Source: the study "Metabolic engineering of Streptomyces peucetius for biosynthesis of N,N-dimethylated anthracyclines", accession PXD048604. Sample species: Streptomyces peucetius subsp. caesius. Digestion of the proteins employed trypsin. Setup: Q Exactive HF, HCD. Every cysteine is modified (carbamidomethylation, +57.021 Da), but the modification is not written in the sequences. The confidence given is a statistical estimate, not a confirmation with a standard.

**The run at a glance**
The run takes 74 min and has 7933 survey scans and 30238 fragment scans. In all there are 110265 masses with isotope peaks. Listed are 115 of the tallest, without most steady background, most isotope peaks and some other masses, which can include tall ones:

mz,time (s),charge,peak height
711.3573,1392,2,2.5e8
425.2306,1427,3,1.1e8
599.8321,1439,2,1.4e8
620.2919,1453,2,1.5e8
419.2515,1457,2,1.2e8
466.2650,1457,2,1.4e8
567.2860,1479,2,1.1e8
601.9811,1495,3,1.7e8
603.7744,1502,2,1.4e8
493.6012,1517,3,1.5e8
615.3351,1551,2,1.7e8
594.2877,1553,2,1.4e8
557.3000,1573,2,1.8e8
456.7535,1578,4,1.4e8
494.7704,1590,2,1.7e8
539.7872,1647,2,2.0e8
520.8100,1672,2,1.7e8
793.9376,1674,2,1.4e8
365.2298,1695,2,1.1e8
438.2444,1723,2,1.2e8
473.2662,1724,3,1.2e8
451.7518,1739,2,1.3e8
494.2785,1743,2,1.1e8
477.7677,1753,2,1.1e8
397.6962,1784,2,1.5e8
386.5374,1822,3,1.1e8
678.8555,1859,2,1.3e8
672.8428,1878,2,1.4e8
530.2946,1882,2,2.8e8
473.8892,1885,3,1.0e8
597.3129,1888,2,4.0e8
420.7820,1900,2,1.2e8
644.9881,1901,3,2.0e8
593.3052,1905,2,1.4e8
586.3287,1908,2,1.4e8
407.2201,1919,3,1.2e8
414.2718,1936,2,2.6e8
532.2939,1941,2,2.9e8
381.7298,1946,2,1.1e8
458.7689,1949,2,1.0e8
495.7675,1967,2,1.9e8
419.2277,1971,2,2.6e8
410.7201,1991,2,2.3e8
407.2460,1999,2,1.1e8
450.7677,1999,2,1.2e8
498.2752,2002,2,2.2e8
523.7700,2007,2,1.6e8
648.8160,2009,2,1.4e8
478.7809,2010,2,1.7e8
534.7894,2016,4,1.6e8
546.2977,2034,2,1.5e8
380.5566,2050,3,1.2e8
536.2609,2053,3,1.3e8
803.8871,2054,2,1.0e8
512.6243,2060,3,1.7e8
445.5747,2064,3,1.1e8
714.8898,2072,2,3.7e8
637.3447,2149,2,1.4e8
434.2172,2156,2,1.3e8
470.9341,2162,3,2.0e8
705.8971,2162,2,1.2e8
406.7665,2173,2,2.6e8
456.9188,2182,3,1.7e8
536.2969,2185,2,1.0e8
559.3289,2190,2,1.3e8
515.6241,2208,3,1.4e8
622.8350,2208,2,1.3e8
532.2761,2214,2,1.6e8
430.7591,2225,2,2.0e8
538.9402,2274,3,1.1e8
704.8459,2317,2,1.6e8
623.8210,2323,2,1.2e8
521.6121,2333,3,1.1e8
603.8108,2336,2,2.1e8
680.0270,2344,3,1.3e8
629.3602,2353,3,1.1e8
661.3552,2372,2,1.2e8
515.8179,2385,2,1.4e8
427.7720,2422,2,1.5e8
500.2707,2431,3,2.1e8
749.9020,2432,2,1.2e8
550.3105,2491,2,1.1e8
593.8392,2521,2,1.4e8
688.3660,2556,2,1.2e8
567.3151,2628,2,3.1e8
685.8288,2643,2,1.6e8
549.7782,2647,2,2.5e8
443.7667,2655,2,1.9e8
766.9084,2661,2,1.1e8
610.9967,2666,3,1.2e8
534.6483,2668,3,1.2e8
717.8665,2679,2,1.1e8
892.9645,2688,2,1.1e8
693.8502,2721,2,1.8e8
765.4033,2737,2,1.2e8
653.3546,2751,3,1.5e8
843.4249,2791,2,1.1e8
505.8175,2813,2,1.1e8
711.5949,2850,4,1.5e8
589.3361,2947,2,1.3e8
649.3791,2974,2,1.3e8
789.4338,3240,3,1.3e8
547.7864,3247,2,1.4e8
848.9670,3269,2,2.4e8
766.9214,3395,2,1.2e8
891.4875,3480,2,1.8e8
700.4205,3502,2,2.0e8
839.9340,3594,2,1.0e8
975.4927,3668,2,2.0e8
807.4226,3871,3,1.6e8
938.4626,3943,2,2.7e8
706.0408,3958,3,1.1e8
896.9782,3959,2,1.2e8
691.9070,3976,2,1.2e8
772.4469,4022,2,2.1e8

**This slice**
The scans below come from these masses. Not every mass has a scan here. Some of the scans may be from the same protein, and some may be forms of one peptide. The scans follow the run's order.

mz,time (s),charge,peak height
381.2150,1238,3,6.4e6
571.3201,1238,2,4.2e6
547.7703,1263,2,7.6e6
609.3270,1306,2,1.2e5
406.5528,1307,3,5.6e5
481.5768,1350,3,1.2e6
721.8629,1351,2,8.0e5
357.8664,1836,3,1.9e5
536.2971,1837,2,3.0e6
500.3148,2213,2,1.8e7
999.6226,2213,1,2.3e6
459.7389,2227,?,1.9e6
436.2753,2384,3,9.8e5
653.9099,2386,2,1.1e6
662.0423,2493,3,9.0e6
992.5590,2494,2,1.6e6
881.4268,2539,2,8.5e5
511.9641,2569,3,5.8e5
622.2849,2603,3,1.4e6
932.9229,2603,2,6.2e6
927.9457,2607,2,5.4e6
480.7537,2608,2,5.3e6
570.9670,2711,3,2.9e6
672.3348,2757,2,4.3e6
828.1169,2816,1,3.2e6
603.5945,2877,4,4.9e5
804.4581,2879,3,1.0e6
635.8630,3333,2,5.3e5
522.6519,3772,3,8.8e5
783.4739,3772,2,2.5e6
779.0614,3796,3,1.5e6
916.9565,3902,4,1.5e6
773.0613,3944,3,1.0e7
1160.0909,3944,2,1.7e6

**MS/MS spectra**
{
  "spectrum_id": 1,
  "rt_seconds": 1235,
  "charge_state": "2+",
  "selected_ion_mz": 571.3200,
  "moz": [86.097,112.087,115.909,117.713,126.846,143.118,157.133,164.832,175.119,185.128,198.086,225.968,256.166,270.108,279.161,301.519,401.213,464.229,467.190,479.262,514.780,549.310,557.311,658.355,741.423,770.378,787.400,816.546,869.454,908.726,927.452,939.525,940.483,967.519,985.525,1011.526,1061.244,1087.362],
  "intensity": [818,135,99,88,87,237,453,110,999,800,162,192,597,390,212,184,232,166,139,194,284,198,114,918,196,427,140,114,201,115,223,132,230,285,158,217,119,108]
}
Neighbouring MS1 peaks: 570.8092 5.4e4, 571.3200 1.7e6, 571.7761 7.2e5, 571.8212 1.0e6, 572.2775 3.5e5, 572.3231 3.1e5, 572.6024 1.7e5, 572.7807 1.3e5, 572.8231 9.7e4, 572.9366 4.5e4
Labelled peaks: 86.097: Imm-L/I | 112.087: Imm-R-NH3 | 157.133: a2 | 175.119: y1 | 185.128: b2 | 256.166: b3 | 401.213: y3 | 479.262: y8++ | 514.780: y9++ | 557.311: y4 | 741.423: b7 | 770.378: y6-NH3 | 787.400: y6 | 869.454: y7-NH3 | 939.525: a9 | 940.483: y8-NH3 | 967.519: b9 | 1011.526: y9-NH3
Likeliest peptide: IAAVTERPER
Probability correct: 99%

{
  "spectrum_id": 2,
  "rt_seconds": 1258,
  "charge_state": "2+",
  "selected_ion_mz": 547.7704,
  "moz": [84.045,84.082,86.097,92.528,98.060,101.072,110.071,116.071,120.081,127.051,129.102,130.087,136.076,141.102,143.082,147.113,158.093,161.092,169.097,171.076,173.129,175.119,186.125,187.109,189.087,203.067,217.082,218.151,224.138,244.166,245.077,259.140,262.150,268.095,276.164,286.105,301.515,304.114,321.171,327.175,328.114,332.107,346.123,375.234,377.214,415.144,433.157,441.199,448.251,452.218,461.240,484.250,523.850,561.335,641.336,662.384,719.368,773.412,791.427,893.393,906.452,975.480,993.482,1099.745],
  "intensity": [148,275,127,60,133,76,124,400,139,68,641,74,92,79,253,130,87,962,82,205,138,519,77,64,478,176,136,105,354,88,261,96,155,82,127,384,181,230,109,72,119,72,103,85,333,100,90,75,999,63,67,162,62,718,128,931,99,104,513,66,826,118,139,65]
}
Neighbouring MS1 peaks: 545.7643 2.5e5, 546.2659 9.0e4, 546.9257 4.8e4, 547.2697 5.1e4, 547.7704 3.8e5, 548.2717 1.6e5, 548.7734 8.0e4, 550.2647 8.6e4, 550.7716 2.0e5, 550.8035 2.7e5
Labelled peaks: 84.045: Imm-E-H2O | 86.097: Imm-L/I | 158.093: y1-NH3 | 161.092: a2 | 171.076: b2-H2O | 175.119: y1 | 189.087: b2 | 203.067: internal-SD | 217.082: internal-DE-CO | 245.077: internal-DE | 259.140: y2-NH3 | 276.164: y2 | 286.105: b3-H2O | 304.114: b3 | 328.114: internal-DET-H2O | 332.107: internal-SDE | 346.123: internal-DET | 377.214: y3 | 415.144: b4-H2O | 433.157: b4 | 448.251: y4 | 561.335: y5 | 662.384: y6 | 773.412: y7-H2O | 791.427: y7 | 906.452: y8 | 975.480: y9-H2O | 993.482: y9
Likeliest peptide: TSDETLATTR
Probability correct: 99%

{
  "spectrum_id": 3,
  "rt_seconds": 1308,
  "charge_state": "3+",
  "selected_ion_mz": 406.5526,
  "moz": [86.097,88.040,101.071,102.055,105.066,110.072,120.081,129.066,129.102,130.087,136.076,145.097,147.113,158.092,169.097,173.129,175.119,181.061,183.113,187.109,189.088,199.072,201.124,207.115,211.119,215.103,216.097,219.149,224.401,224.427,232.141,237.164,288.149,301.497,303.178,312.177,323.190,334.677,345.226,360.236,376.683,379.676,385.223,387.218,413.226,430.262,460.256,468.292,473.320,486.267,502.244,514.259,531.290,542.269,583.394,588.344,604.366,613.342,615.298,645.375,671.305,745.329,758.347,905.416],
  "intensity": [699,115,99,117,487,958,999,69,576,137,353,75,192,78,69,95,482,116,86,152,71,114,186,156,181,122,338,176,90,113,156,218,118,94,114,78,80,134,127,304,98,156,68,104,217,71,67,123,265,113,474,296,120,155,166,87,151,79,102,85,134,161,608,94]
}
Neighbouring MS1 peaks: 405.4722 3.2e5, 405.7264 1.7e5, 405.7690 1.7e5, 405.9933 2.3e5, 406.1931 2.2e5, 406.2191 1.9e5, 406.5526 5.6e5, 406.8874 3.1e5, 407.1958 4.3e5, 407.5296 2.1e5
Labelled peaks: 86.097: Imm-L/I | 88.040: Imm-D | 129.102: y1-H2O | 130.087: y1-NH3 | 147.113: y1 | 237.164: y4++ | 288.149: b2 | 323.190: y6++ | 360.236: y3 | 387.218: b3 | 473.320: y4 | 502.244: b4 | 588.344: y5 | 645.375: y6 | 745.329: b7
Likeliest peptide: RMVDAGDIGRK
Probability correct: 99%
Likely also present: SQVFSEETHR [z=3] - 175.119: y1 | 216.097: b2 | 312.177: y2 | 413.226: y3 | 542.269: y4 | 758.347: y6 | 905.416: y7

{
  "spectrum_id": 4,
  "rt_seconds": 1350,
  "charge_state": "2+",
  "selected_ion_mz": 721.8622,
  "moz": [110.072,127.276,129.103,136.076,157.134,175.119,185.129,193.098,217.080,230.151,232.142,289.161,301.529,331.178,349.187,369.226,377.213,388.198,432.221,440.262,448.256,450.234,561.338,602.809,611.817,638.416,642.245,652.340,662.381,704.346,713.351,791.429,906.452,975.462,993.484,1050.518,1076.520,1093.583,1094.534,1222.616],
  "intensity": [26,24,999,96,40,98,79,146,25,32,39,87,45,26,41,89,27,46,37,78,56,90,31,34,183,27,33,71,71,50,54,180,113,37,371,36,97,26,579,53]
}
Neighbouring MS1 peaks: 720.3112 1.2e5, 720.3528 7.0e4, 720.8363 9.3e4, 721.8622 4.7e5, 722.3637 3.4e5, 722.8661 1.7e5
Against scan 2, this peptide measures about 348.18 Da heavier. Recurring here: scan 2's y1, y3, y4, y5, y6, y7, y8 and y9.
Labelled peaks: 136.076: Imm-Y | 157.134: internal-LA-CO | 175.119: y1 | 185.129: internal-LA | 193.098: a2 | 230.151: internal-KT | 331.178: b3-H2O | 349.187: b3 | 377.213: y3 | 432.221: b4-H2O | 448.256: y4 | 450.234: b4 | 561.338: y5 | 602.809: y11-H2O++ | 611.817: y11++ | 662.381: y6 | 713.351: precursor-NH3++ | 791.429: y7 | 906.452: y8 | 993.484: y9 | 1076.520: y10-H2O | 1094.534: y10 | 1222.616: y11
Likeliest peptide: GYKTSDETLATTR
Probability correct: 99%

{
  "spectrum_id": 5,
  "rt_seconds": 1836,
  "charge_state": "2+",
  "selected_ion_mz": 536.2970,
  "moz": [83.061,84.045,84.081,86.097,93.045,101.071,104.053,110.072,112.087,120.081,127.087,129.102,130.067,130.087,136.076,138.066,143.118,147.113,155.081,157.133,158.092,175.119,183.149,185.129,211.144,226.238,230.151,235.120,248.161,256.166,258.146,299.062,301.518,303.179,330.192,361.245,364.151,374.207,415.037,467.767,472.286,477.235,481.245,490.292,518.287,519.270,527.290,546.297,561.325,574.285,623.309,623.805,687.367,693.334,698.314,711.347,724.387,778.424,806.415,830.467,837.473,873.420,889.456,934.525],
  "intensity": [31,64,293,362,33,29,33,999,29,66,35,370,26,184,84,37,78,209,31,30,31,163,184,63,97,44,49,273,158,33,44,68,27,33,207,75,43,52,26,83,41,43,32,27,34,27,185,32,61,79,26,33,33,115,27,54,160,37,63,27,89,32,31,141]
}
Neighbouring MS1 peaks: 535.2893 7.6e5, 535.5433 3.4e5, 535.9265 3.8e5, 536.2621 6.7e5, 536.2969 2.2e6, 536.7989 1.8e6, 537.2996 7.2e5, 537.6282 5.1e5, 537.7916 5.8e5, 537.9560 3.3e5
Labelled peaks: 84.045: Imm-E-H2O | 84.081: Imm-K-NH3 | 86.097: Imm-L/I | 110.072: Imm-H | 129.102: y1-H2O | 130.087: y1-NH3 | 136.076: Imm-Y | 147.113: y1 | 183.149: internal-PL-CO | 211.144: internal-PL | 230.151: y2-H2O | 235.120: b2 | 248.161: y2 | 330.192: b3-H2O | 361.245: y3 | 364.151: internal-YAE | 374.207: internal-PLY | 467.767: y8++ | 477.235: internal-LYAE | 490.292: y4 | 527.290: precursor-H2O++ | 561.325: y5 | 574.285: internal-PLYAE | 687.367: internal-PLYAEL | 693.334: b6-H2O | 711.347: b6 | 724.387: y6 | 806.415: b7-H2O | 837.473: y7 | 934.525: y8
Likeliest peptide: HPLYAELTK
Probability correct: 99%

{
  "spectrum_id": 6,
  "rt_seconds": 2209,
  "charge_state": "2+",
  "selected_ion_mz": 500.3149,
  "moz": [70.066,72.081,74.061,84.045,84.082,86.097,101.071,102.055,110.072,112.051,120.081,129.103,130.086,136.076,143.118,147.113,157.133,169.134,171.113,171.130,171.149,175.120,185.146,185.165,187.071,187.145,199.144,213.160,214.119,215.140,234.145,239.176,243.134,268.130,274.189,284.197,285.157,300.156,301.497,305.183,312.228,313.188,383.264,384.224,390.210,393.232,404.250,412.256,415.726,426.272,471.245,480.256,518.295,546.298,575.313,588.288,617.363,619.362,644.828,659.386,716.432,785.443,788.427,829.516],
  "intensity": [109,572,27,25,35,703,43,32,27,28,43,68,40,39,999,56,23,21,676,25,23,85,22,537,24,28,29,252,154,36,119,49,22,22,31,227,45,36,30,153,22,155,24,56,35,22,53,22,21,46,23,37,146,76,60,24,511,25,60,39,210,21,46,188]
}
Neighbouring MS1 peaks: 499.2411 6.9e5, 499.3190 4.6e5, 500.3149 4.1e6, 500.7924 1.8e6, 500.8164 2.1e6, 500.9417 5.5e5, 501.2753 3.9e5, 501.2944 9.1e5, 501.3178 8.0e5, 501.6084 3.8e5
Labelled peaks: 72.081: Imm-V | 84.082: Imm-K-NH3 | 86.097: Imm-L/I | 129.103: y1-H2O | 130.086: y1-NH3 | 143.118: a2 | 147.113: y1 | 171.113: b2 | 171.149: internal-VV-CO | 185.165: internal-VL-CO | 199.144: internal-VV | 213.160: internal-VL | 214.119: internal-VN | 234.145: y2 | 284.197: b3 | 285.157: internal-NVA | 305.183: y3 | 312.228: internal-VLV | 313.188: internal-VVN | 383.264: b4 | 384.224: internal-VNVA | 404.250: y4 | 412.256: internal-VVNV | 426.272: internal-LVVN | 518.295: y5 | 617.363: y6 | 716.432: y7 | 829.516: y8
Likeliest peptide: AVLVVNVASK
Probability correct: 99%

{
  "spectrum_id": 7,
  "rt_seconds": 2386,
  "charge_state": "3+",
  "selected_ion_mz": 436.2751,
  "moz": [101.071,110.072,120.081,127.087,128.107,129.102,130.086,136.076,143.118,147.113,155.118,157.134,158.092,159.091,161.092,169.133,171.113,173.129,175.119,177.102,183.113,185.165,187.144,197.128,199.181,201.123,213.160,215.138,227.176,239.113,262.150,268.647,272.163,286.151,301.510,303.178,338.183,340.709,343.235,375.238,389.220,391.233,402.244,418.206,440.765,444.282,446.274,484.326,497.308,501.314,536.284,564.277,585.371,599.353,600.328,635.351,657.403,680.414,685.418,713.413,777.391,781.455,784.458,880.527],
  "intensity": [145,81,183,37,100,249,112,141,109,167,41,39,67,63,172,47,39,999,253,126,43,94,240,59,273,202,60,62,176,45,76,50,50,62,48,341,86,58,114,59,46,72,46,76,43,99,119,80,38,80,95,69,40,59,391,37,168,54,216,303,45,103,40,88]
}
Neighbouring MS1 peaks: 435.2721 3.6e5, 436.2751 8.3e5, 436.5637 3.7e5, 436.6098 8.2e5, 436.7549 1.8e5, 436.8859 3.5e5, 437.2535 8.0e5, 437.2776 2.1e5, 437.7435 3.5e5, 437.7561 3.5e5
Labelled peaks: 110.072: Imm-H | 129.102: y1-H2O | 130.086: y1-NH3 | 147.113: y1 | 173.129: a2 | 183.113: b2-H2O | 201.123: b2 | 338.183: internal-VTH | 340.709: y6++ | 343.235: y3 | 391.233: y7++ | 440.765: y8++ | 444.282: y4 | 497.308: y9++ | 680.414: y6 | 781.455: y7 | 880.527: y8
Likeliest peptide: TVLLVTHVTPVK
Probability correct: 99%
Likely also present: TLGVVGLGR [z=2] - 175.119: y1 | 215.138: b2 | 272.163: b3 | 402.244: y4 | 501.314: y5 | 657.403: y7

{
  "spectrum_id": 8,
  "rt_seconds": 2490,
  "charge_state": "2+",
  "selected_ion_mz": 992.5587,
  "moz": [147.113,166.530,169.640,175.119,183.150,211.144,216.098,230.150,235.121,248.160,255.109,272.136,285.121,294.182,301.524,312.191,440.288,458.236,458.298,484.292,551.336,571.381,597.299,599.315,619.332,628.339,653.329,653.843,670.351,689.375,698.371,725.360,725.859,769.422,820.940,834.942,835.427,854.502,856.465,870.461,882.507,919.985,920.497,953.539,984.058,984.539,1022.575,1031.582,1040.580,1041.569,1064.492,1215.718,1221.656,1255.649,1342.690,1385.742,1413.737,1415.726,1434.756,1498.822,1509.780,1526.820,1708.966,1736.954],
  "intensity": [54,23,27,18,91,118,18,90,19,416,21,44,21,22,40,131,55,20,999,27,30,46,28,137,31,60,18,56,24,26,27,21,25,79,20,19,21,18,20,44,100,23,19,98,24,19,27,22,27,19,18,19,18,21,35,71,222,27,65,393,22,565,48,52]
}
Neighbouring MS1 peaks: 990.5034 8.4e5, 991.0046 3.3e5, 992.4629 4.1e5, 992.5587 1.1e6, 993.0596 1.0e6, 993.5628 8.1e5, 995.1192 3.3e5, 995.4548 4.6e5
Labelled peaks: 147.113: y1 | 183.150: internal-IP-CO | 211.144: internal-IP | 216.098: internal-NT | 230.150: y2-H2O | 248.160: y2 | 272.136: internal-RD | 294.182: internal-PIT-H2O | 312.191: internal-PIT | 440.288: y4-H2O | 458.298: y4 | 484.292: b4 | 571.381: y5 | 599.315: b5 | 619.332: b12-H2O++ | 628.339: b12++ | 653.329: b6-NH3 | 670.351: b6 | 698.371: b14-H2O++ | 769.422: b7 | 882.507: b8 | 953.539: b9 | 984.058: precursor-NH3++ | 1022.575: b10-H2O | 1031.582: y10 | 1040.580: b10 | 1342.690: b13 | 1385.742: a14 | 1413.737: b14 | 1498.822: a15 | 1509.780: b15-NH3 | 1526.820: b15 | 1708.966: a17 | 1736.954: b17
Likeliest peptide: LVRDDAVLASNTSAIPITK
Probability correct: 99%

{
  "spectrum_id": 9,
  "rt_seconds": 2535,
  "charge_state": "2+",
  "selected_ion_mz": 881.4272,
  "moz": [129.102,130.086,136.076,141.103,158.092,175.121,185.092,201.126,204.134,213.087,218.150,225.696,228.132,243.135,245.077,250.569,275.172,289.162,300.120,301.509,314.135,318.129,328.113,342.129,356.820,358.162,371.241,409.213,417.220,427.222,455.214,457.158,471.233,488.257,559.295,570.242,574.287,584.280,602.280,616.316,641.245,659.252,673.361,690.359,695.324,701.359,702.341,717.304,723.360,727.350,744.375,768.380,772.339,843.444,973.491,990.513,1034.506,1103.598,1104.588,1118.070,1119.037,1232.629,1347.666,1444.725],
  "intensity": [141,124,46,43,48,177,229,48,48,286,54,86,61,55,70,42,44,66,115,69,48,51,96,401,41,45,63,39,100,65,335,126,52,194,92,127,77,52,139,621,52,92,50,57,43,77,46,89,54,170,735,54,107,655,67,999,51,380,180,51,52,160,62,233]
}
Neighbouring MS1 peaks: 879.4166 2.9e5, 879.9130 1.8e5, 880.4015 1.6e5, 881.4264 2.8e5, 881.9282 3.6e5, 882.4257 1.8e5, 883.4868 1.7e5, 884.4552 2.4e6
Labelled peaks: 158.092: y1-NH3 | 175.121: y1 | 185.092: b2-H2O | 213.087: internal-DP | 243.135: internal-EL | 245.077: internal-DE | 289.162: y2 | 300.120: b3-H2O | 314.135: internal-TDP | 318.129: b3 | 328.113: internal-DPD | 342.129: internal-PDE | 358.162: internal-DEL | 417.220: y3 | 455.214: internal-PDEL | 457.158: internal-DPDE | 471.233: y4-NH3 | 488.257: y4 | 559.295: y5 | 602.280: internal-PDELF | 616.316: y6 | 641.245: b6-H2O | 659.252: b6 | 727.350: y7-NH3 | 744.375: y7 | 772.339: b7 | 843.444: y8 | 973.491: y9-NH3 | 990.513: y9 | 1103.598: y10 | 1232.629: y11 | 1347.666: y12 | 1444.725: y13
Likeliest peptide: TTDPDELFVQGAAQNR
Probability correct: 99%

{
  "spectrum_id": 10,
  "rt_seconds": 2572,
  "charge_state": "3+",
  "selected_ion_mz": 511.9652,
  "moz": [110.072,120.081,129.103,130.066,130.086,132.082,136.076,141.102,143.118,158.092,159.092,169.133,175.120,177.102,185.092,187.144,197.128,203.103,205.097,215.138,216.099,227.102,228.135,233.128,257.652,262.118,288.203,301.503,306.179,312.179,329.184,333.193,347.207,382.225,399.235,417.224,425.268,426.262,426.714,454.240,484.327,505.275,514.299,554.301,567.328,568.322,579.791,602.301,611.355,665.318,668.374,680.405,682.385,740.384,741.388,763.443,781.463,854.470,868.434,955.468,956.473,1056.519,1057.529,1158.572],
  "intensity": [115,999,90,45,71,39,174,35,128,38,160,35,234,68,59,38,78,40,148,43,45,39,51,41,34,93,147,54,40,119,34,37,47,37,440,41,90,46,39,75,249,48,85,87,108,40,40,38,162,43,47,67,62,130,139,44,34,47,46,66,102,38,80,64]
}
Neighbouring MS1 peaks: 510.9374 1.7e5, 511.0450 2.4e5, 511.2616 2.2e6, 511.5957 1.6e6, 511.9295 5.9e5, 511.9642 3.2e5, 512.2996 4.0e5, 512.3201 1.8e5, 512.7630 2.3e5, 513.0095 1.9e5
Labelled peaks: 158.092: y1-NH3 | 175.120: y1 | 257.652: y4++ | 288.203: y2 | 306.179: y5++ | 382.225: b7-H2O++ | 399.235: y3-H2O | 454.240: b4 | 514.299: y4 | 567.328: b5 | 611.355: y5 | 680.405: b6 | 682.385: y6 | 763.443: b7-H2O | 781.463: b7 | 854.470: y8
Likeliest peptide: RAPELLTAAPPEIR
Probability correct: 99%
Likely also present: FGGITTSQWEIHR [z=3] - 205.097: b2 | 262.118: b3 | 312.179: y2 | 554.301: y4 | 740.384: y5 | 955.468: y7 | 1056.519: y8

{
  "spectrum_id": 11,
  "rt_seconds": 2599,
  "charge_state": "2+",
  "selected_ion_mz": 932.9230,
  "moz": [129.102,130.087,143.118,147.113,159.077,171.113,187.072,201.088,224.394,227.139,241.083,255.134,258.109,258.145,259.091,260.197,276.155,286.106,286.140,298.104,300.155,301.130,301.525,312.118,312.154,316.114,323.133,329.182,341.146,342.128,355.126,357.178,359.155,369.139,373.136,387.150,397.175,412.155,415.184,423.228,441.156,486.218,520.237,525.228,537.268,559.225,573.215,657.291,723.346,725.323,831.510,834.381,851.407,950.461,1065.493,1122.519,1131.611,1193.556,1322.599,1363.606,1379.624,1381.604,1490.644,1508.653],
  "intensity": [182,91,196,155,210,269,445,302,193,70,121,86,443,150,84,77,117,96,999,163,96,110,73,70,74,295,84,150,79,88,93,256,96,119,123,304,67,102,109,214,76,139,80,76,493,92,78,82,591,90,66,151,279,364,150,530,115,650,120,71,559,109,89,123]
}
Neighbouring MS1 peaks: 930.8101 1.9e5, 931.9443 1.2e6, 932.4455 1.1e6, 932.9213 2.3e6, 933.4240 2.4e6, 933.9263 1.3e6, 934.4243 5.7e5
Labelled peaks: 129.102: y1-H2O | 130.087: y1-NH3 | 143.118: a2 | 147.113: y1 | 159.077: internal-AD-CO | 171.113: b2 | 187.072: internal-AD | 201.088: internal-AE | 258.109: internal-ADA | 258.145: a3 | 276.155: y2 | 286.140: b3 | 298.104: internal-DAE-H2O | 301.130: internal-WN | 316.114: internal-DAE | 329.182: a4 | 357.178: b4 | 373.136: internal-DAEG | 387.150: internal-ADAE | 423.228: y3 | 486.218: b5 | 520.237: y4-NH3 | 525.228: b6-H2O | 537.268: y4 | 723.346: y5 | 834.381: y6-NH3 | 851.407: y6 | 950.461: y7 | 1065.493: y8 | 1122.519: y9 | 1193.556: y10 | 1322.599: y11 | 1379.624: y12 | 1490.644: y13-H2O | 1508.653: y13
Likeliest peptide: VADAEGEAGDVQWNFEK
Probability correct: 99%

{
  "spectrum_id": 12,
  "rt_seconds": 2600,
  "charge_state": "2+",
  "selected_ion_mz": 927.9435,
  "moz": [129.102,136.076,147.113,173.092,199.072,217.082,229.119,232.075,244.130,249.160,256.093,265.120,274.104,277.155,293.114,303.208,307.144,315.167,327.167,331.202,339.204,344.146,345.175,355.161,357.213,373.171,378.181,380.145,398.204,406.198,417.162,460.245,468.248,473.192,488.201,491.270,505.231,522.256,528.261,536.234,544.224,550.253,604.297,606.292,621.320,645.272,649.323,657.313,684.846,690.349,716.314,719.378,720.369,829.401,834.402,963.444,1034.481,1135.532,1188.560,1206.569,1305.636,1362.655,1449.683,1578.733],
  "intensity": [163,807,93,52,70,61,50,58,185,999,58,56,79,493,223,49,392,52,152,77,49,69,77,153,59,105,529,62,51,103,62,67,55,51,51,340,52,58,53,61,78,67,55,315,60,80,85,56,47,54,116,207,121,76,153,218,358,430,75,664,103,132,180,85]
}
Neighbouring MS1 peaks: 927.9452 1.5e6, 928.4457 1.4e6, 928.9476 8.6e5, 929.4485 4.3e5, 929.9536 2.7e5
Labelled peaks: 129.102: y1-H2O | 136.076: Imm-Y | 147.113: y1 | 173.092: internal-AT | 199.072: internal-ES-H2O | 217.082: internal-ES | 229.119: internal-DI | 232.075: internal-AC | 244.130: internal-SGV | 249.160: a2 | 256.093: internal-ESG-H2O | 265.120: internal-YE-CO | 274.104: internal-ESG | 277.155: b2 | 293.114: internal-YE | 307.144: y2 | 315.167: internal-SGVA | 344.146: internal-DID | 373.171: internal-ESGV | 378.181: y3 | 380.145: internal-YES | 406.198: b3 | 417.162: internal-TAED | 473.192: internal-EDID | 491.270: y4 | 522.256: a5 | 550.253: b5 | 606.292: y5 | 649.323: b6 | 719.378: y6 | 834.402: y7 | 963.444: y8 | 1034.481: y9 | 1135.532: y10 | 1188.560: y11-H2O | 1206.569: y11 | 1305.636: y12 | 1362.655: y13 | 1449.683: y14 | 1578.733: y15
Likeliest peptide: LYESGVATAEDIDIACK
Probability correct: 50%
Competing matches: LYESGVATAEDIDLACK (prob. 50%)
Mass alone cannot separate the I and L versions.

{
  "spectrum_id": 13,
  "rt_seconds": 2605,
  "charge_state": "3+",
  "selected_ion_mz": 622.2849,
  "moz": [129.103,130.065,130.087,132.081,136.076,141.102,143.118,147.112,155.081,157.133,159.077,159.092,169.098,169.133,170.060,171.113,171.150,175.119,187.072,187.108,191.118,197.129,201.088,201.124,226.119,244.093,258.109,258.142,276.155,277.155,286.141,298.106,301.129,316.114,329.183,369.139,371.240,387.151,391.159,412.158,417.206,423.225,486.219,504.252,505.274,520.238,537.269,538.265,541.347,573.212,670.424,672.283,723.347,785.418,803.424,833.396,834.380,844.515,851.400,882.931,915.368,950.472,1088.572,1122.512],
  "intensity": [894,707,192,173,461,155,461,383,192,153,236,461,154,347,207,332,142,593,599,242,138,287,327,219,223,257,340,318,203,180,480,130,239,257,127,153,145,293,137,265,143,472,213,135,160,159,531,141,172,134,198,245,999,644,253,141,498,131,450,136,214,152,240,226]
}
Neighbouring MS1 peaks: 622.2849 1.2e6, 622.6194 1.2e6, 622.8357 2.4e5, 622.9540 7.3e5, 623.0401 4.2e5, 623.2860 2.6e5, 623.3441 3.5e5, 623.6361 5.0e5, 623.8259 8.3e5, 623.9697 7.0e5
The same neutral mass as scan 11, at another charge and at about the same time. Recurring here: scan 11's y1, y2, y3, y4, y5, y6, y7 and y9.
Labelled peaks: 129.103: y1-H2O | 130.087: y1-NH3 | 143.118: a2 | 147.112: y1 | 159.092: Imm-W | 171.113: b2 | 244.093: internal-AGD | 258.109: internal-ADA | 258.142: a3 | 276.155: y2 | 286.141: b3 | 316.114: internal-DAE | 387.151: internal-ADAE | 391.159: internal-NFE | 417.206: y6-H2O++ | 423.225: y3 | 486.219: b5 | 520.238: y4-NH3 | 537.269: y4 | 672.283: b7 | 723.347: y5 | 833.396: y6-H2O | 834.380: y6-NH3 | 851.400: y6 | 915.368: b10 | 950.472: y7 | 1122.512: y9
Likeliest peptide: VADAEGEAGDVQWNFEK
Probability correct: 99%

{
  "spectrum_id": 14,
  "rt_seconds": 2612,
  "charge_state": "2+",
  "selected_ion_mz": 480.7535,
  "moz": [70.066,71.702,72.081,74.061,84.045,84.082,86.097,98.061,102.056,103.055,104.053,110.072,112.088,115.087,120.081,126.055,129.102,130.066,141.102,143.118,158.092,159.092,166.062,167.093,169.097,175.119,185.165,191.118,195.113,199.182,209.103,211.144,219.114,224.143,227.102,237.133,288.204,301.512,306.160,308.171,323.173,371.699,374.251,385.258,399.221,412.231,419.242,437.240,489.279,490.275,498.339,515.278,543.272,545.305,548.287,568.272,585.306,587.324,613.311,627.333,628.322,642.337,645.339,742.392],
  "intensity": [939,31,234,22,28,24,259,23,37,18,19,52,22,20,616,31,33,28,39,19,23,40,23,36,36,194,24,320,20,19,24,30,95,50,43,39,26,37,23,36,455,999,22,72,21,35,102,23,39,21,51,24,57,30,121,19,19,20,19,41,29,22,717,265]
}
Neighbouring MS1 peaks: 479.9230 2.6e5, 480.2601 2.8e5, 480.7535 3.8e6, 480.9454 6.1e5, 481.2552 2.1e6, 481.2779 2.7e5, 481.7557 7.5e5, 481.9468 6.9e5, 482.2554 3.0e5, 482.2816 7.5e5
Labelled peaks: 70.066: Imm-P | 84.045: Imm-E-H2O | 86.097: Imm-L/I | 102.056: Imm-E | 104.053: Imm-M | 112.088: Imm-R-NH3 | 120.081: Imm-F | 141.102: internal-AP-CO | 158.092: y1-NH3 | 169.097: internal-AP | 175.119: y1 | 191.118: a2 | 195.113: internal-PP | 219.114: b2 | 227.102: internal-PE | 306.160: y2 | 323.173: y5++ | 371.699: y6++ | 419.242: y3 | 437.240: internal-PPEL | 548.287: y4 | 627.333: y5-H2O | 645.339: y5 | 742.392: y6
Likeliest peptide: FAPPELMR
Probability correct: 99%

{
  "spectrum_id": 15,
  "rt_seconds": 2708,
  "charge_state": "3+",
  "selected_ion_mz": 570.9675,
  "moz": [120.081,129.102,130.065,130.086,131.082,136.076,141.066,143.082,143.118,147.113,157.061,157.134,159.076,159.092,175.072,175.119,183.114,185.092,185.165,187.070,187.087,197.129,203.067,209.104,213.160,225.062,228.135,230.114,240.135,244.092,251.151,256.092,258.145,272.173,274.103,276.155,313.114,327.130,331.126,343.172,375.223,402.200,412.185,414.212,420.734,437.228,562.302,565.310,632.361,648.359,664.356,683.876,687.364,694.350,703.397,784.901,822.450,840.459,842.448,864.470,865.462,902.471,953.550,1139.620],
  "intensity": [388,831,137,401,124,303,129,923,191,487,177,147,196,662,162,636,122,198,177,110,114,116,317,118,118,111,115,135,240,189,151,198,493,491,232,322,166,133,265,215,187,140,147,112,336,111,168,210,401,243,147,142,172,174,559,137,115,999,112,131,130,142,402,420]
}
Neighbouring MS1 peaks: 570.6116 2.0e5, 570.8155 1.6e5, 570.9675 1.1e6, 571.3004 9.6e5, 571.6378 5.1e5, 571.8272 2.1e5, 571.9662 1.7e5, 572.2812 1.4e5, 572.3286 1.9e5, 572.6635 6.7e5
Labelled peaks: 129.102: y1-H2O | 130.065: y2-NH3++ | 130.086: y1-NH3 | 131.082: internal-AS-CO | 141.066: internal-AS-H2O | 143.082: b2 | 147.113: y1 | 159.076: internal-AS | 159.092: Imm-W | 175.072: internal-SD-CO | 185.165: internal-IV-CO | 187.070: internal-DA | 203.067: internal-SD | 209.104: internal-HA | 213.160: internal-IV | 228.135: internal-AGV | 230.114: b3 | 244.092: internal-DAG | 251.151: internal-LH | 256.092: internal-ASD-H2O | 258.145: y2-H2O | 274.103: internal-ASD | 276.155: y2 | 327.130: b4-H2O | 331.126: internal-SDAG | 375.223: y3 | 414.212: internal-AGVW | 420.734: y8++ | 437.228: internal-WLH | 632.361: y6 | 648.359: y12++ | 683.876: y13++ | 703.397: y7 | 784.901: y15++ | 822.450: y8-H2O | 840.459: y8 | 953.550: y9 | 1139.620: y10
Likeliest peptide: AASDAGVWLHAGSIVEK
Probability correct: 99%

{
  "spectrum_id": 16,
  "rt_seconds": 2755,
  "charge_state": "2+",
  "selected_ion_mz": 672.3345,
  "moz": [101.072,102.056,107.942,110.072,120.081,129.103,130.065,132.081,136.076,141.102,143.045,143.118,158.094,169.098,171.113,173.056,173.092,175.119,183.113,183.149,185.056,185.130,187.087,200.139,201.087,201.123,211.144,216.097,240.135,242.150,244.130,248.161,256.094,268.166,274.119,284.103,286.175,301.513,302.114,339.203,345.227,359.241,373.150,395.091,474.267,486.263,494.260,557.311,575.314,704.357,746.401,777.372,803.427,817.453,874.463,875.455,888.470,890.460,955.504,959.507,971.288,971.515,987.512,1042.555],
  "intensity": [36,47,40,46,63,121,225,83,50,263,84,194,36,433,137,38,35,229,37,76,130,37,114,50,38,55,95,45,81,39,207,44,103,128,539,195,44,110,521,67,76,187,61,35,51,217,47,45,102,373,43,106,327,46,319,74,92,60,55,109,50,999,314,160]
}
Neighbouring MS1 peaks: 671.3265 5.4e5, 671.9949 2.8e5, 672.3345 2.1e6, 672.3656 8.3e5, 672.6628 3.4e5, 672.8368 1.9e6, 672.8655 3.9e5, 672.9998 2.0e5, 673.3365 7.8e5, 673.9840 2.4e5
Labelled peaks: 102.056: Imm-E | 141.102: internal-AP-CO | 143.118: internal-AV-CO | 158.094: y1-NH3 | 169.098: internal-AP | 171.113: internal-AV | 175.119: y1 | 185.130: internal-AL | 240.135: internal-APA | 268.166: internal-PAV | 274.119: a2 | 284.103: b2-H2O | 302.114: b2 | 339.203: internal-APAV | 359.241: y3 | 373.150: b3 | 474.267: y4 | 486.263: y9++ | 575.314: y5 | 704.357: y6 | 803.427: y7 | 874.463: y8 | 971.515: y9 | 1042.555: y10
Likeliest peptide: DWAPAVETDALR
Probability correct: 99%

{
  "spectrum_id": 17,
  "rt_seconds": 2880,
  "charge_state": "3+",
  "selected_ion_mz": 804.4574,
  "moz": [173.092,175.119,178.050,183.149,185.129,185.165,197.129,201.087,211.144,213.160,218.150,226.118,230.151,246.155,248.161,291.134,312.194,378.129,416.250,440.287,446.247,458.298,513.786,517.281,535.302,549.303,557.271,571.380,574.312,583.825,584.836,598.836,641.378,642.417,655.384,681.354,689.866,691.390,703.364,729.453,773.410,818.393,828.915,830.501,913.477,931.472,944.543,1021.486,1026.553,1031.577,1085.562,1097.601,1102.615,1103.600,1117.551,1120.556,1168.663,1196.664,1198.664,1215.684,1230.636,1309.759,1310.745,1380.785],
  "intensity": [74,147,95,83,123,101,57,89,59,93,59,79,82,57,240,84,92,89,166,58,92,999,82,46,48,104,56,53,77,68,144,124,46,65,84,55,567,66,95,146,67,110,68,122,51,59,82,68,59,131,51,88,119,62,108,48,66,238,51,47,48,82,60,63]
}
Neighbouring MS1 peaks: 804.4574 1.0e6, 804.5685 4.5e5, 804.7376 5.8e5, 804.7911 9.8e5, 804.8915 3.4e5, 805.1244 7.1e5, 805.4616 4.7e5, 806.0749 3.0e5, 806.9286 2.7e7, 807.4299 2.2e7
Compared with scan 8, the neutral mass is about 427.25 Da heavier. Recurring here: that scan's y2, y4, y5 and y10. Shifted by that mass: scan 8's b5 to 1026.553 (b9 here), b6 to 1097.601 (b10 here), b7 to 1196.664 (b11 here), b8 to 1309.759 (b12 here), b9 to 1380.785 (b13 here).
Labelled peaks: 183.149: internal-IP-CO | 185.129: b2 | 185.165: internal-LV-CO | 211.144: internal-IP | 213.160: internal-LV | 230.151: y2-H2O | 248.161: y2 | 312.194: b6-NH3++ | 440.287: y4-H2O | 458.298: y4 | 513.786: b9++ | 549.303: b10++ | 571.380: y5 | 598.836: b11++ | 642.417: y6 | 655.384: b12++ | 729.453: y7 | 830.501: y8 | 944.543: y9 | 1026.553: b9 | 1031.577: y10 | 1097.601: b10 | 1102.615: y11 | 1168.663: a11 | 1196.664: b11 | 1198.664: y12-NH3 | 1215.684: y12 | 1309.759: b12 | 1380.785: b13
Likeliest peptide: ALDKLVRDDAVLASNTSAIPITK
Probability correct: 99%

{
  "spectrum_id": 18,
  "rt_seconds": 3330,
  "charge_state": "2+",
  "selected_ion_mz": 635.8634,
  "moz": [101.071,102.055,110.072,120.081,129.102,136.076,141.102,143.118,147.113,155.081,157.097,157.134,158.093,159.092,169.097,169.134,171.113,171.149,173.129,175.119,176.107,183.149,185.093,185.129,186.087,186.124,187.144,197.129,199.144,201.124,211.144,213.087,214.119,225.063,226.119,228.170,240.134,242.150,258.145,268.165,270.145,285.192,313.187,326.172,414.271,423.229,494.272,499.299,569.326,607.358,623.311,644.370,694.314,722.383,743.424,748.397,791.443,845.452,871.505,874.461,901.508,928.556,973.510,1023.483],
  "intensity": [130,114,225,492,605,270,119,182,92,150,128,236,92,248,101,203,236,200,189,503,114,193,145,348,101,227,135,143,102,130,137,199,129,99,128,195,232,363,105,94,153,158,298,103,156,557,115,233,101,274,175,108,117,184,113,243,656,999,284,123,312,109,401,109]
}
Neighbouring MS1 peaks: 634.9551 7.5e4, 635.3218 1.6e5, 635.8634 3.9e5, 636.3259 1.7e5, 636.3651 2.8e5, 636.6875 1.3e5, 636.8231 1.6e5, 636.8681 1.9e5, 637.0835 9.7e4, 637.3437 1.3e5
Labelled peaks: 102.055: Imm-E | 120.081: Imm-F | 157.134: a2 | 158.093: y1-NH3 | 175.119: y1 | 185.129: b2 | 226.119: internal-GAP | 242.150: internal-ALG | 313.187: internal-ALGA | 423.229: y7++ | 748.397: y6 | 845.452: y7 | 973.510: y9
Likeliest peptide: LALGAPPESLFR
Probability correct: 90%

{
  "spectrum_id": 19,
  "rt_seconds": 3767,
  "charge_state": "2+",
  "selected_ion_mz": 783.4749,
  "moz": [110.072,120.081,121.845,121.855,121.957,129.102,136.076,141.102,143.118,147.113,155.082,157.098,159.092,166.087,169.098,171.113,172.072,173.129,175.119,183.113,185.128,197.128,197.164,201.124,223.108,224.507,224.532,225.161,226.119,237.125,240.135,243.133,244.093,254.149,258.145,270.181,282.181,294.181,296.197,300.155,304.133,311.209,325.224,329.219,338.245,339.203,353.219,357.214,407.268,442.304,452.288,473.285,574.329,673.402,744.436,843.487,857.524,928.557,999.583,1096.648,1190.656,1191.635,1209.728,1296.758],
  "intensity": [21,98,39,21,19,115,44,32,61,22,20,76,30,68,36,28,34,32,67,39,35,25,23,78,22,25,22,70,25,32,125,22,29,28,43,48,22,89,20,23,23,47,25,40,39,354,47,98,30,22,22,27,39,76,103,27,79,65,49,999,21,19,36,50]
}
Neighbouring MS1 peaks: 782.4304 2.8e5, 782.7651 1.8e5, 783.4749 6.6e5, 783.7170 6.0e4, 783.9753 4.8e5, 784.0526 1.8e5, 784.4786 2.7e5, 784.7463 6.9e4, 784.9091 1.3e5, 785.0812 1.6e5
Labelled peaks: 129.102: a2 | 141.102: internal-PA-CO | 143.118: internal-AV-CO | 157.098: b2 | 169.098: internal-PA | 171.113: internal-AV | 173.129: internal-IS-CO | 175.119: y1 | 183.113: internal-IS-H2O | 185.128: internal-AL | 201.124: internal-IS | 240.135: internal-PAA | 270.181: b3 | 282.181: internal-LPA | 329.219: a4 | 339.203: b4-H2O | 353.219: internal-LPAA | 357.214: b4 | 452.288: b5-H2O | 473.285: y4 | 574.329: y5 | 673.402: y6 | 744.436: y7 | 857.524: y8 | 928.557: y9 | 999.583: y10 | 1096.648: y11 | 1209.728: y12 | 1296.758: y13
Likeliest peptide: GVISLPAALAVTAVQR
Probability correct: 99%

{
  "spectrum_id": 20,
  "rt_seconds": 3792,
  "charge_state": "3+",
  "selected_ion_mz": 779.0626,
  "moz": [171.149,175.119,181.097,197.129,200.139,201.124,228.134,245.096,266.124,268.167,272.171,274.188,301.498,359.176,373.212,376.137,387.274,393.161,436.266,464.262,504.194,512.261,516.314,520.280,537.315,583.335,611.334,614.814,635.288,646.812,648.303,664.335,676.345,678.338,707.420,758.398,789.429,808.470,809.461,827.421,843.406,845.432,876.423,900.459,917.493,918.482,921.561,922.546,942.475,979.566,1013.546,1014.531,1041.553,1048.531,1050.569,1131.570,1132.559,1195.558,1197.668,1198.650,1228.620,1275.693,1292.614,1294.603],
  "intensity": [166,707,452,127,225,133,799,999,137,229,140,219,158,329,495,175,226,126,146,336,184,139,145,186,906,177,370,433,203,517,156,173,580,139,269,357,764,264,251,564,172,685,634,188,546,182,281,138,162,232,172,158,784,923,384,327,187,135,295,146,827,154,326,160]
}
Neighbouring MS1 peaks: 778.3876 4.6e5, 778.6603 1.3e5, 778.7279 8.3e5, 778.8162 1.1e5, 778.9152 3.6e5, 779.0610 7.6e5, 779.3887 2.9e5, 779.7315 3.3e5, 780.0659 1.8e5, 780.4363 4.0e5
Labelled peaks: 171.149: a2 | 175.119: y1 | 197.129: internal-PV | 228.134: internal-VGA | 245.096: internal-PM(ox) | 266.124: internal-GAH | 274.188: y2 | 376.137: internal-PM(ox)M | 387.274: y3 | 436.266: a5 | 464.262: b5 | 504.194: internal-PM(ox)MQ | 516.314: y4 | 583.335: a6 | 611.334: b6 | 614.814: y10-CH4SO++ | 646.812: y10++ | 676.345: y5 | 758.398: b7 | 789.429: y6 | 827.421: b8-H2O | 845.432: b8 | 900.459: y7-NH3 | 917.493: y7 | 1041.553: b10 | 1048.531: y8 | 1131.570: y9-CH4SO | 1195.558: y9 | 1228.620: y10-CH4SO | 1292.614: y10
Likeliest peptide: VVGAHFFSPVPM(ox)MQLCELVR picked at isotope +2
Probability correct: 95%

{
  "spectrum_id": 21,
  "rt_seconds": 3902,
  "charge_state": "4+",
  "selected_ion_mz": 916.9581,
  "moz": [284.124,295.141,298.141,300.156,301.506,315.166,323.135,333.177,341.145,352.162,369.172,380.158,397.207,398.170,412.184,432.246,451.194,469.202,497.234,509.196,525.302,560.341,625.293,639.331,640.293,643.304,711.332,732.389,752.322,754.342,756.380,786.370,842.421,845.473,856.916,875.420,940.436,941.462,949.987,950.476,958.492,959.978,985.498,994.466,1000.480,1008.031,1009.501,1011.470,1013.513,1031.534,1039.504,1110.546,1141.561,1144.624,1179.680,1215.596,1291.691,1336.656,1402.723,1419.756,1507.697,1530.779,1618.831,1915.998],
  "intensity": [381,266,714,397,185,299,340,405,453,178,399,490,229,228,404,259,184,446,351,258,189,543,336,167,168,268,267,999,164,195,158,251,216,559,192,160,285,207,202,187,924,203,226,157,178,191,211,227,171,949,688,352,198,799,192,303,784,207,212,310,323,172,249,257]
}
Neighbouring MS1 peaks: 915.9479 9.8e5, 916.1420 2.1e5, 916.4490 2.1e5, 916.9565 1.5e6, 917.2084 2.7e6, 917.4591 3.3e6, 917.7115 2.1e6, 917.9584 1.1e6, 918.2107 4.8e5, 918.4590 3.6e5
Labelled peaks: 284.124: internal-EGP | 298.141: internal-EAP | 300.156: b3 | 315.166: y3-H2O | 333.177: y3 | 341.145: internal-EGPG | 397.207: b4 | 412.184: internal-PGGEA | 432.246: y4 | 497.234: internal-PAEAQ | 525.302: internal-PADLK | 560.341: y5 | 625.293: internal-PAEAQQ | 639.331: y18+++ | 640.293: b7 | 711.332: b8 | 732.389: y7 | 845.473: y8 | 875.420: b19++ | 949.987: y18-NH3++ | 958.492: y18++ | 985.498: y29+++ | 1008.031: y19++ | 1031.534: y10 | 1141.561: y35+++ | 1144.624: y11 | 1215.596: y24++ | 1291.691: y12 | 1402.723: y13-NH3 | 1419.756: y13 | 1530.779: y14-NH3 | 1618.831: y15
Likeliest peptide: IEGPGGEAPADLKGGEGDVPAEAQQFLDALGDKVEGK
Probability correct: 99%

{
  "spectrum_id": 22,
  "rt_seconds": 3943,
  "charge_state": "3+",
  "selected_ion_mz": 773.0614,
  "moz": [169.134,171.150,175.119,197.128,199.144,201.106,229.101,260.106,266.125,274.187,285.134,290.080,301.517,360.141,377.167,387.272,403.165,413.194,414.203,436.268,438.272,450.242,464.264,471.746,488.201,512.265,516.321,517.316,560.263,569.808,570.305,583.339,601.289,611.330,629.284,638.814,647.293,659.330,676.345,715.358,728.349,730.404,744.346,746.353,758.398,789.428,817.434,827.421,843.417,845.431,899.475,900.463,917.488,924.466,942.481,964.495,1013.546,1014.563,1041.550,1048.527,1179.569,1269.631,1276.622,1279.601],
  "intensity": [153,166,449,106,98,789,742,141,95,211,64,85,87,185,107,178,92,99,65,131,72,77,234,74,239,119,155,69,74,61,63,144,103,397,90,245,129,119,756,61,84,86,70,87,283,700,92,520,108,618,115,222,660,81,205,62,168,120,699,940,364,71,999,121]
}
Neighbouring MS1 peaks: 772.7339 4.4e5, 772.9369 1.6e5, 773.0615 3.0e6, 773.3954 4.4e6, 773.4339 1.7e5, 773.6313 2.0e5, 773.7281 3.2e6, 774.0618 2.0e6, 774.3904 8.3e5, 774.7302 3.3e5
Labelled peaks: 169.134: internal-PV-CO | 171.150: a2 | 175.119: y1 | 197.128: internal-PV | 199.144: b2 | 201.106: internal-PM-CO | 229.101: internal-PM | 260.106: internal-MQ | 266.125: internal-GAH | 274.187: y2 | 285.134: internal-HF | 290.080: internal-CE | 360.141: internal-PMM | 387.272: y3 | 403.165: internal-LCE | 413.194: internal-GAHF | 436.268: a5 | 450.242: y7-H2O++ | 464.264: b5 | 471.746: b9++ | 488.201: internal-PMMQ | 569.808: b11++ | 570.305: b11++ isotope | 583.339: a6 | 611.330: b6 | 638.814: y10++ | 676.345: y5 | 730.404: a7 | 758.398: b7 | 789.428: y6 | 817.434: a8 | 827.421: b8-H2O | 845.431: b8 | 899.475: y7-H2O | 900.463: y7-NH3 | 917.488: y7 | 924.466: b9-H2O | 942.481: b9 | 1041.550: b10 | 1048.527: y8 | 1179.569: y9 | 1276.622: y10
Likeliest peptide: VVGAHFFSPVPMMQLCELVR
Probability correct: 99%

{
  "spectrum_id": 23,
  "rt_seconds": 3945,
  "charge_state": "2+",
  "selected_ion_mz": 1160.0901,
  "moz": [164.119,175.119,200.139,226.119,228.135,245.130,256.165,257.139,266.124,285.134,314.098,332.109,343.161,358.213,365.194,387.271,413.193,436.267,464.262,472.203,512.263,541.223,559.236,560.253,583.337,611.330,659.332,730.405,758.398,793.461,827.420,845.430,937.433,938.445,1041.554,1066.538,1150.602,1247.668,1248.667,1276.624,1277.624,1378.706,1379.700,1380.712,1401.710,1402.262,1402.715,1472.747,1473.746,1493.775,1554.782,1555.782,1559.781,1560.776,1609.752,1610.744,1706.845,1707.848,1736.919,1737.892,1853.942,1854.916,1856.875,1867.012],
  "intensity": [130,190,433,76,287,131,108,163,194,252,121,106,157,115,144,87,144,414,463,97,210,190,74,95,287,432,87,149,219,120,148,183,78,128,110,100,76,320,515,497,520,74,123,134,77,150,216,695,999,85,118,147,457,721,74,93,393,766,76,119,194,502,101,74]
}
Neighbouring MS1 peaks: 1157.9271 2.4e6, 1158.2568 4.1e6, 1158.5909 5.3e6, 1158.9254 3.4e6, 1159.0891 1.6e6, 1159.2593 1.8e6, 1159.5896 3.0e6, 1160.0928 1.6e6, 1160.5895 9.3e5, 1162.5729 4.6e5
Labelled peaks: 175.119: y1 | 228.135: internal-VGA | 256.165: b3 | 266.124: internal-GAH | 365.194: internal-VGAH | 387.271: y3 | 413.193: internal-GAHF | 436.267: a5 | 464.262: b5 | 583.337: a6 | 611.330: b6 | 730.405: a7 | 758.398: b7 | 827.420: b8-H2O | 845.430: b8 | 1041.554: b10 | 1276.624: y10 | 1277.624: y10 isotope | 1472.747: y12 | 1473.746: y12 isotope | 1559.781: y13 | 1560.776: y13 isotope | 1706.845: y14 | 1707.848: y14 isotope
Likeliest peptide: VVGAHFFSPVPMMQLCELVR picked at isotope +2
Probability correct: 90%

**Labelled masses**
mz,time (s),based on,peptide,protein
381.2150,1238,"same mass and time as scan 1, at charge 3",IAAVTERPER,3-hydroxyacyl-CoA dehydrogenase family protein (A0ABY6IE16)
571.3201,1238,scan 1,IAAVTERPER,3-hydroxyacyl-CoA dehydrogenase family protein (A0ABY6IE16)
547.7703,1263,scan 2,TSDETLATTR,3-hydroxyacyl-CoA dehydrogenase family protein (A0ABY6IE16)
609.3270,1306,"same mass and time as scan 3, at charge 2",RMVDAGDIGRK,3-hydroxyacyl-CoA dehydrogenase family protein (A0ABY6IE16)
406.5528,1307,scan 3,RMVDAGDIGRK,3-hydroxyacyl-CoA dehydrogenase family protein (A0ABY6IE16)
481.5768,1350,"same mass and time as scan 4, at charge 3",GYKTSDETLATTR,3-hydroxyacyl-CoA dehydrogenase family protein (A0ABY6IE16)
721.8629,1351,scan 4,GYKTSDETLATTR,3-hydroxyacyl-CoA dehydrogenase family protein (A0ABY6IE16)
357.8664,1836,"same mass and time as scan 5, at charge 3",HPLYAELTK,Glutathione peroxidase (A0ABY6I1F9)
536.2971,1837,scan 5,HPLYAELTK,Glutathione peroxidase (A0ABY6I1F9)
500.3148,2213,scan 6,AVLVVNVASK,Glutathione peroxidase (A0ABY6I1F9)
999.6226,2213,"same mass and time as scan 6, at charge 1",AVLVVNVASK,Glutathione peroxidase (A0ABY6I1F9)
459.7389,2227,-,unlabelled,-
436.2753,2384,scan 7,TVLLVTHVTPVK,Bifunctional RNase H/acid phosphatase (A0ABY6I4A7)
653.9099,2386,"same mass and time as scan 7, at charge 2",TVLLVTHVTPVK,Bifunctional RNase H/acid phosphatase (A0ABY6I4A7)
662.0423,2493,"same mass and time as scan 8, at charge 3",LVRDDAVLASNTSAIPITK,3-hydroxyacyl-CoA dehydrogenase family protein (A0ABY6IE16)
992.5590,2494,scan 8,LVRDDAVLASNTSAIPITK,3-hydroxyacyl-CoA dehydrogenase family protein (A0ABY6IE16)
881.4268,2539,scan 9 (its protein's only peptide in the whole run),TTDPDELFVQGAAQNR,whiB (rests on one peptide)
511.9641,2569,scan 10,RAPELLTAAPPEIR,-
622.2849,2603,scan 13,VADAEGEAGDVQWNFEK,Glutathione peroxidase (A0ABY6I1F9)
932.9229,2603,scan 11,VADAEGEAGDVQWNFEK,Glutathione peroxidase (A0ABY6I1F9)
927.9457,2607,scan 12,LYESGVATAEDIDIACK (I or L uncertain),3-hydroxyacyl-CoA dehydrogenase family protein (A0ABY6IE16)
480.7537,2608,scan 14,FAPPELMR,3-hydroxyacyl-CoA dehydrogenase family protein (A0ABY6IE16)
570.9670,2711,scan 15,AASDAGVWLHAGSIVEK,-
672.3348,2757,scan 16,DWAPAVETDALR,-
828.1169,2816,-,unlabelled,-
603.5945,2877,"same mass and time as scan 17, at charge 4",ALDKLVRDDAVLASNTSAIPITK,3-hydroxyacyl-CoA dehydrogenase family protein (A0ABY6IE16)
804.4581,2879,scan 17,ALDKLVRDDAVLASNTSAIPITK,3-hydroxyacyl-CoA dehydrogenase family protein (A0ABY6IE16)
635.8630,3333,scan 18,LALGAPPESLFR,Bifunctional RNase H/acid phosphatase (A0ABY6I4A7)
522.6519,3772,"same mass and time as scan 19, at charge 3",GVISLPAALAVTAVQR,-
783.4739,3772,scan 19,GVISLPAALAVTAVQR,-
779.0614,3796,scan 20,VVGAHFFSPVPM(ox)MQLCELVR picked at isotope +2,3-hydroxyacyl-CoA dehydrogenase family protein (A0ABY6IE16)
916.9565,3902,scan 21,IEGPGGEAPADLKGGEGDVPAEAQQFLDALGDKVEGK,-
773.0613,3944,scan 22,VVGAHFFSPVPMMQLCELVR,3-hydroxyacyl-CoA dehydrogenase family protein (A0ABY6IE16)
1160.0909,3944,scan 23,VVGAHFFSPVPMMQLCELVR picked at isotope +2,3-hydroxyacyl-CoA dehydrogenase family protein (A0ABY6IE16)

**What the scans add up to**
- Scans 1, 2, 3, 4, 8, 12, 14, 17, 20, 22 and 23: 9 peptides of 3-hydroxyacyl-CoA dehydrogenase family protein (OGH68_25120, A0ABY6IE16). These scans cover residues 102-167, 203-219 and 256-274 of its 282 residues.
- Scans 5, 6, 11 and 13: 3 peptides of Glutathione peroxidase (OGH68_04580, A0ABY6I1F9). These scans cover residues 25-34 and 103-128 of its 161 residues.
- Scans 7 and 18: 2 peptides of Bifunctional RNase H/acid phosphatase (OGH68_10115, A0ABY6I4A7). These scans cover residues 367-378 and 383-394 of its 425 residues.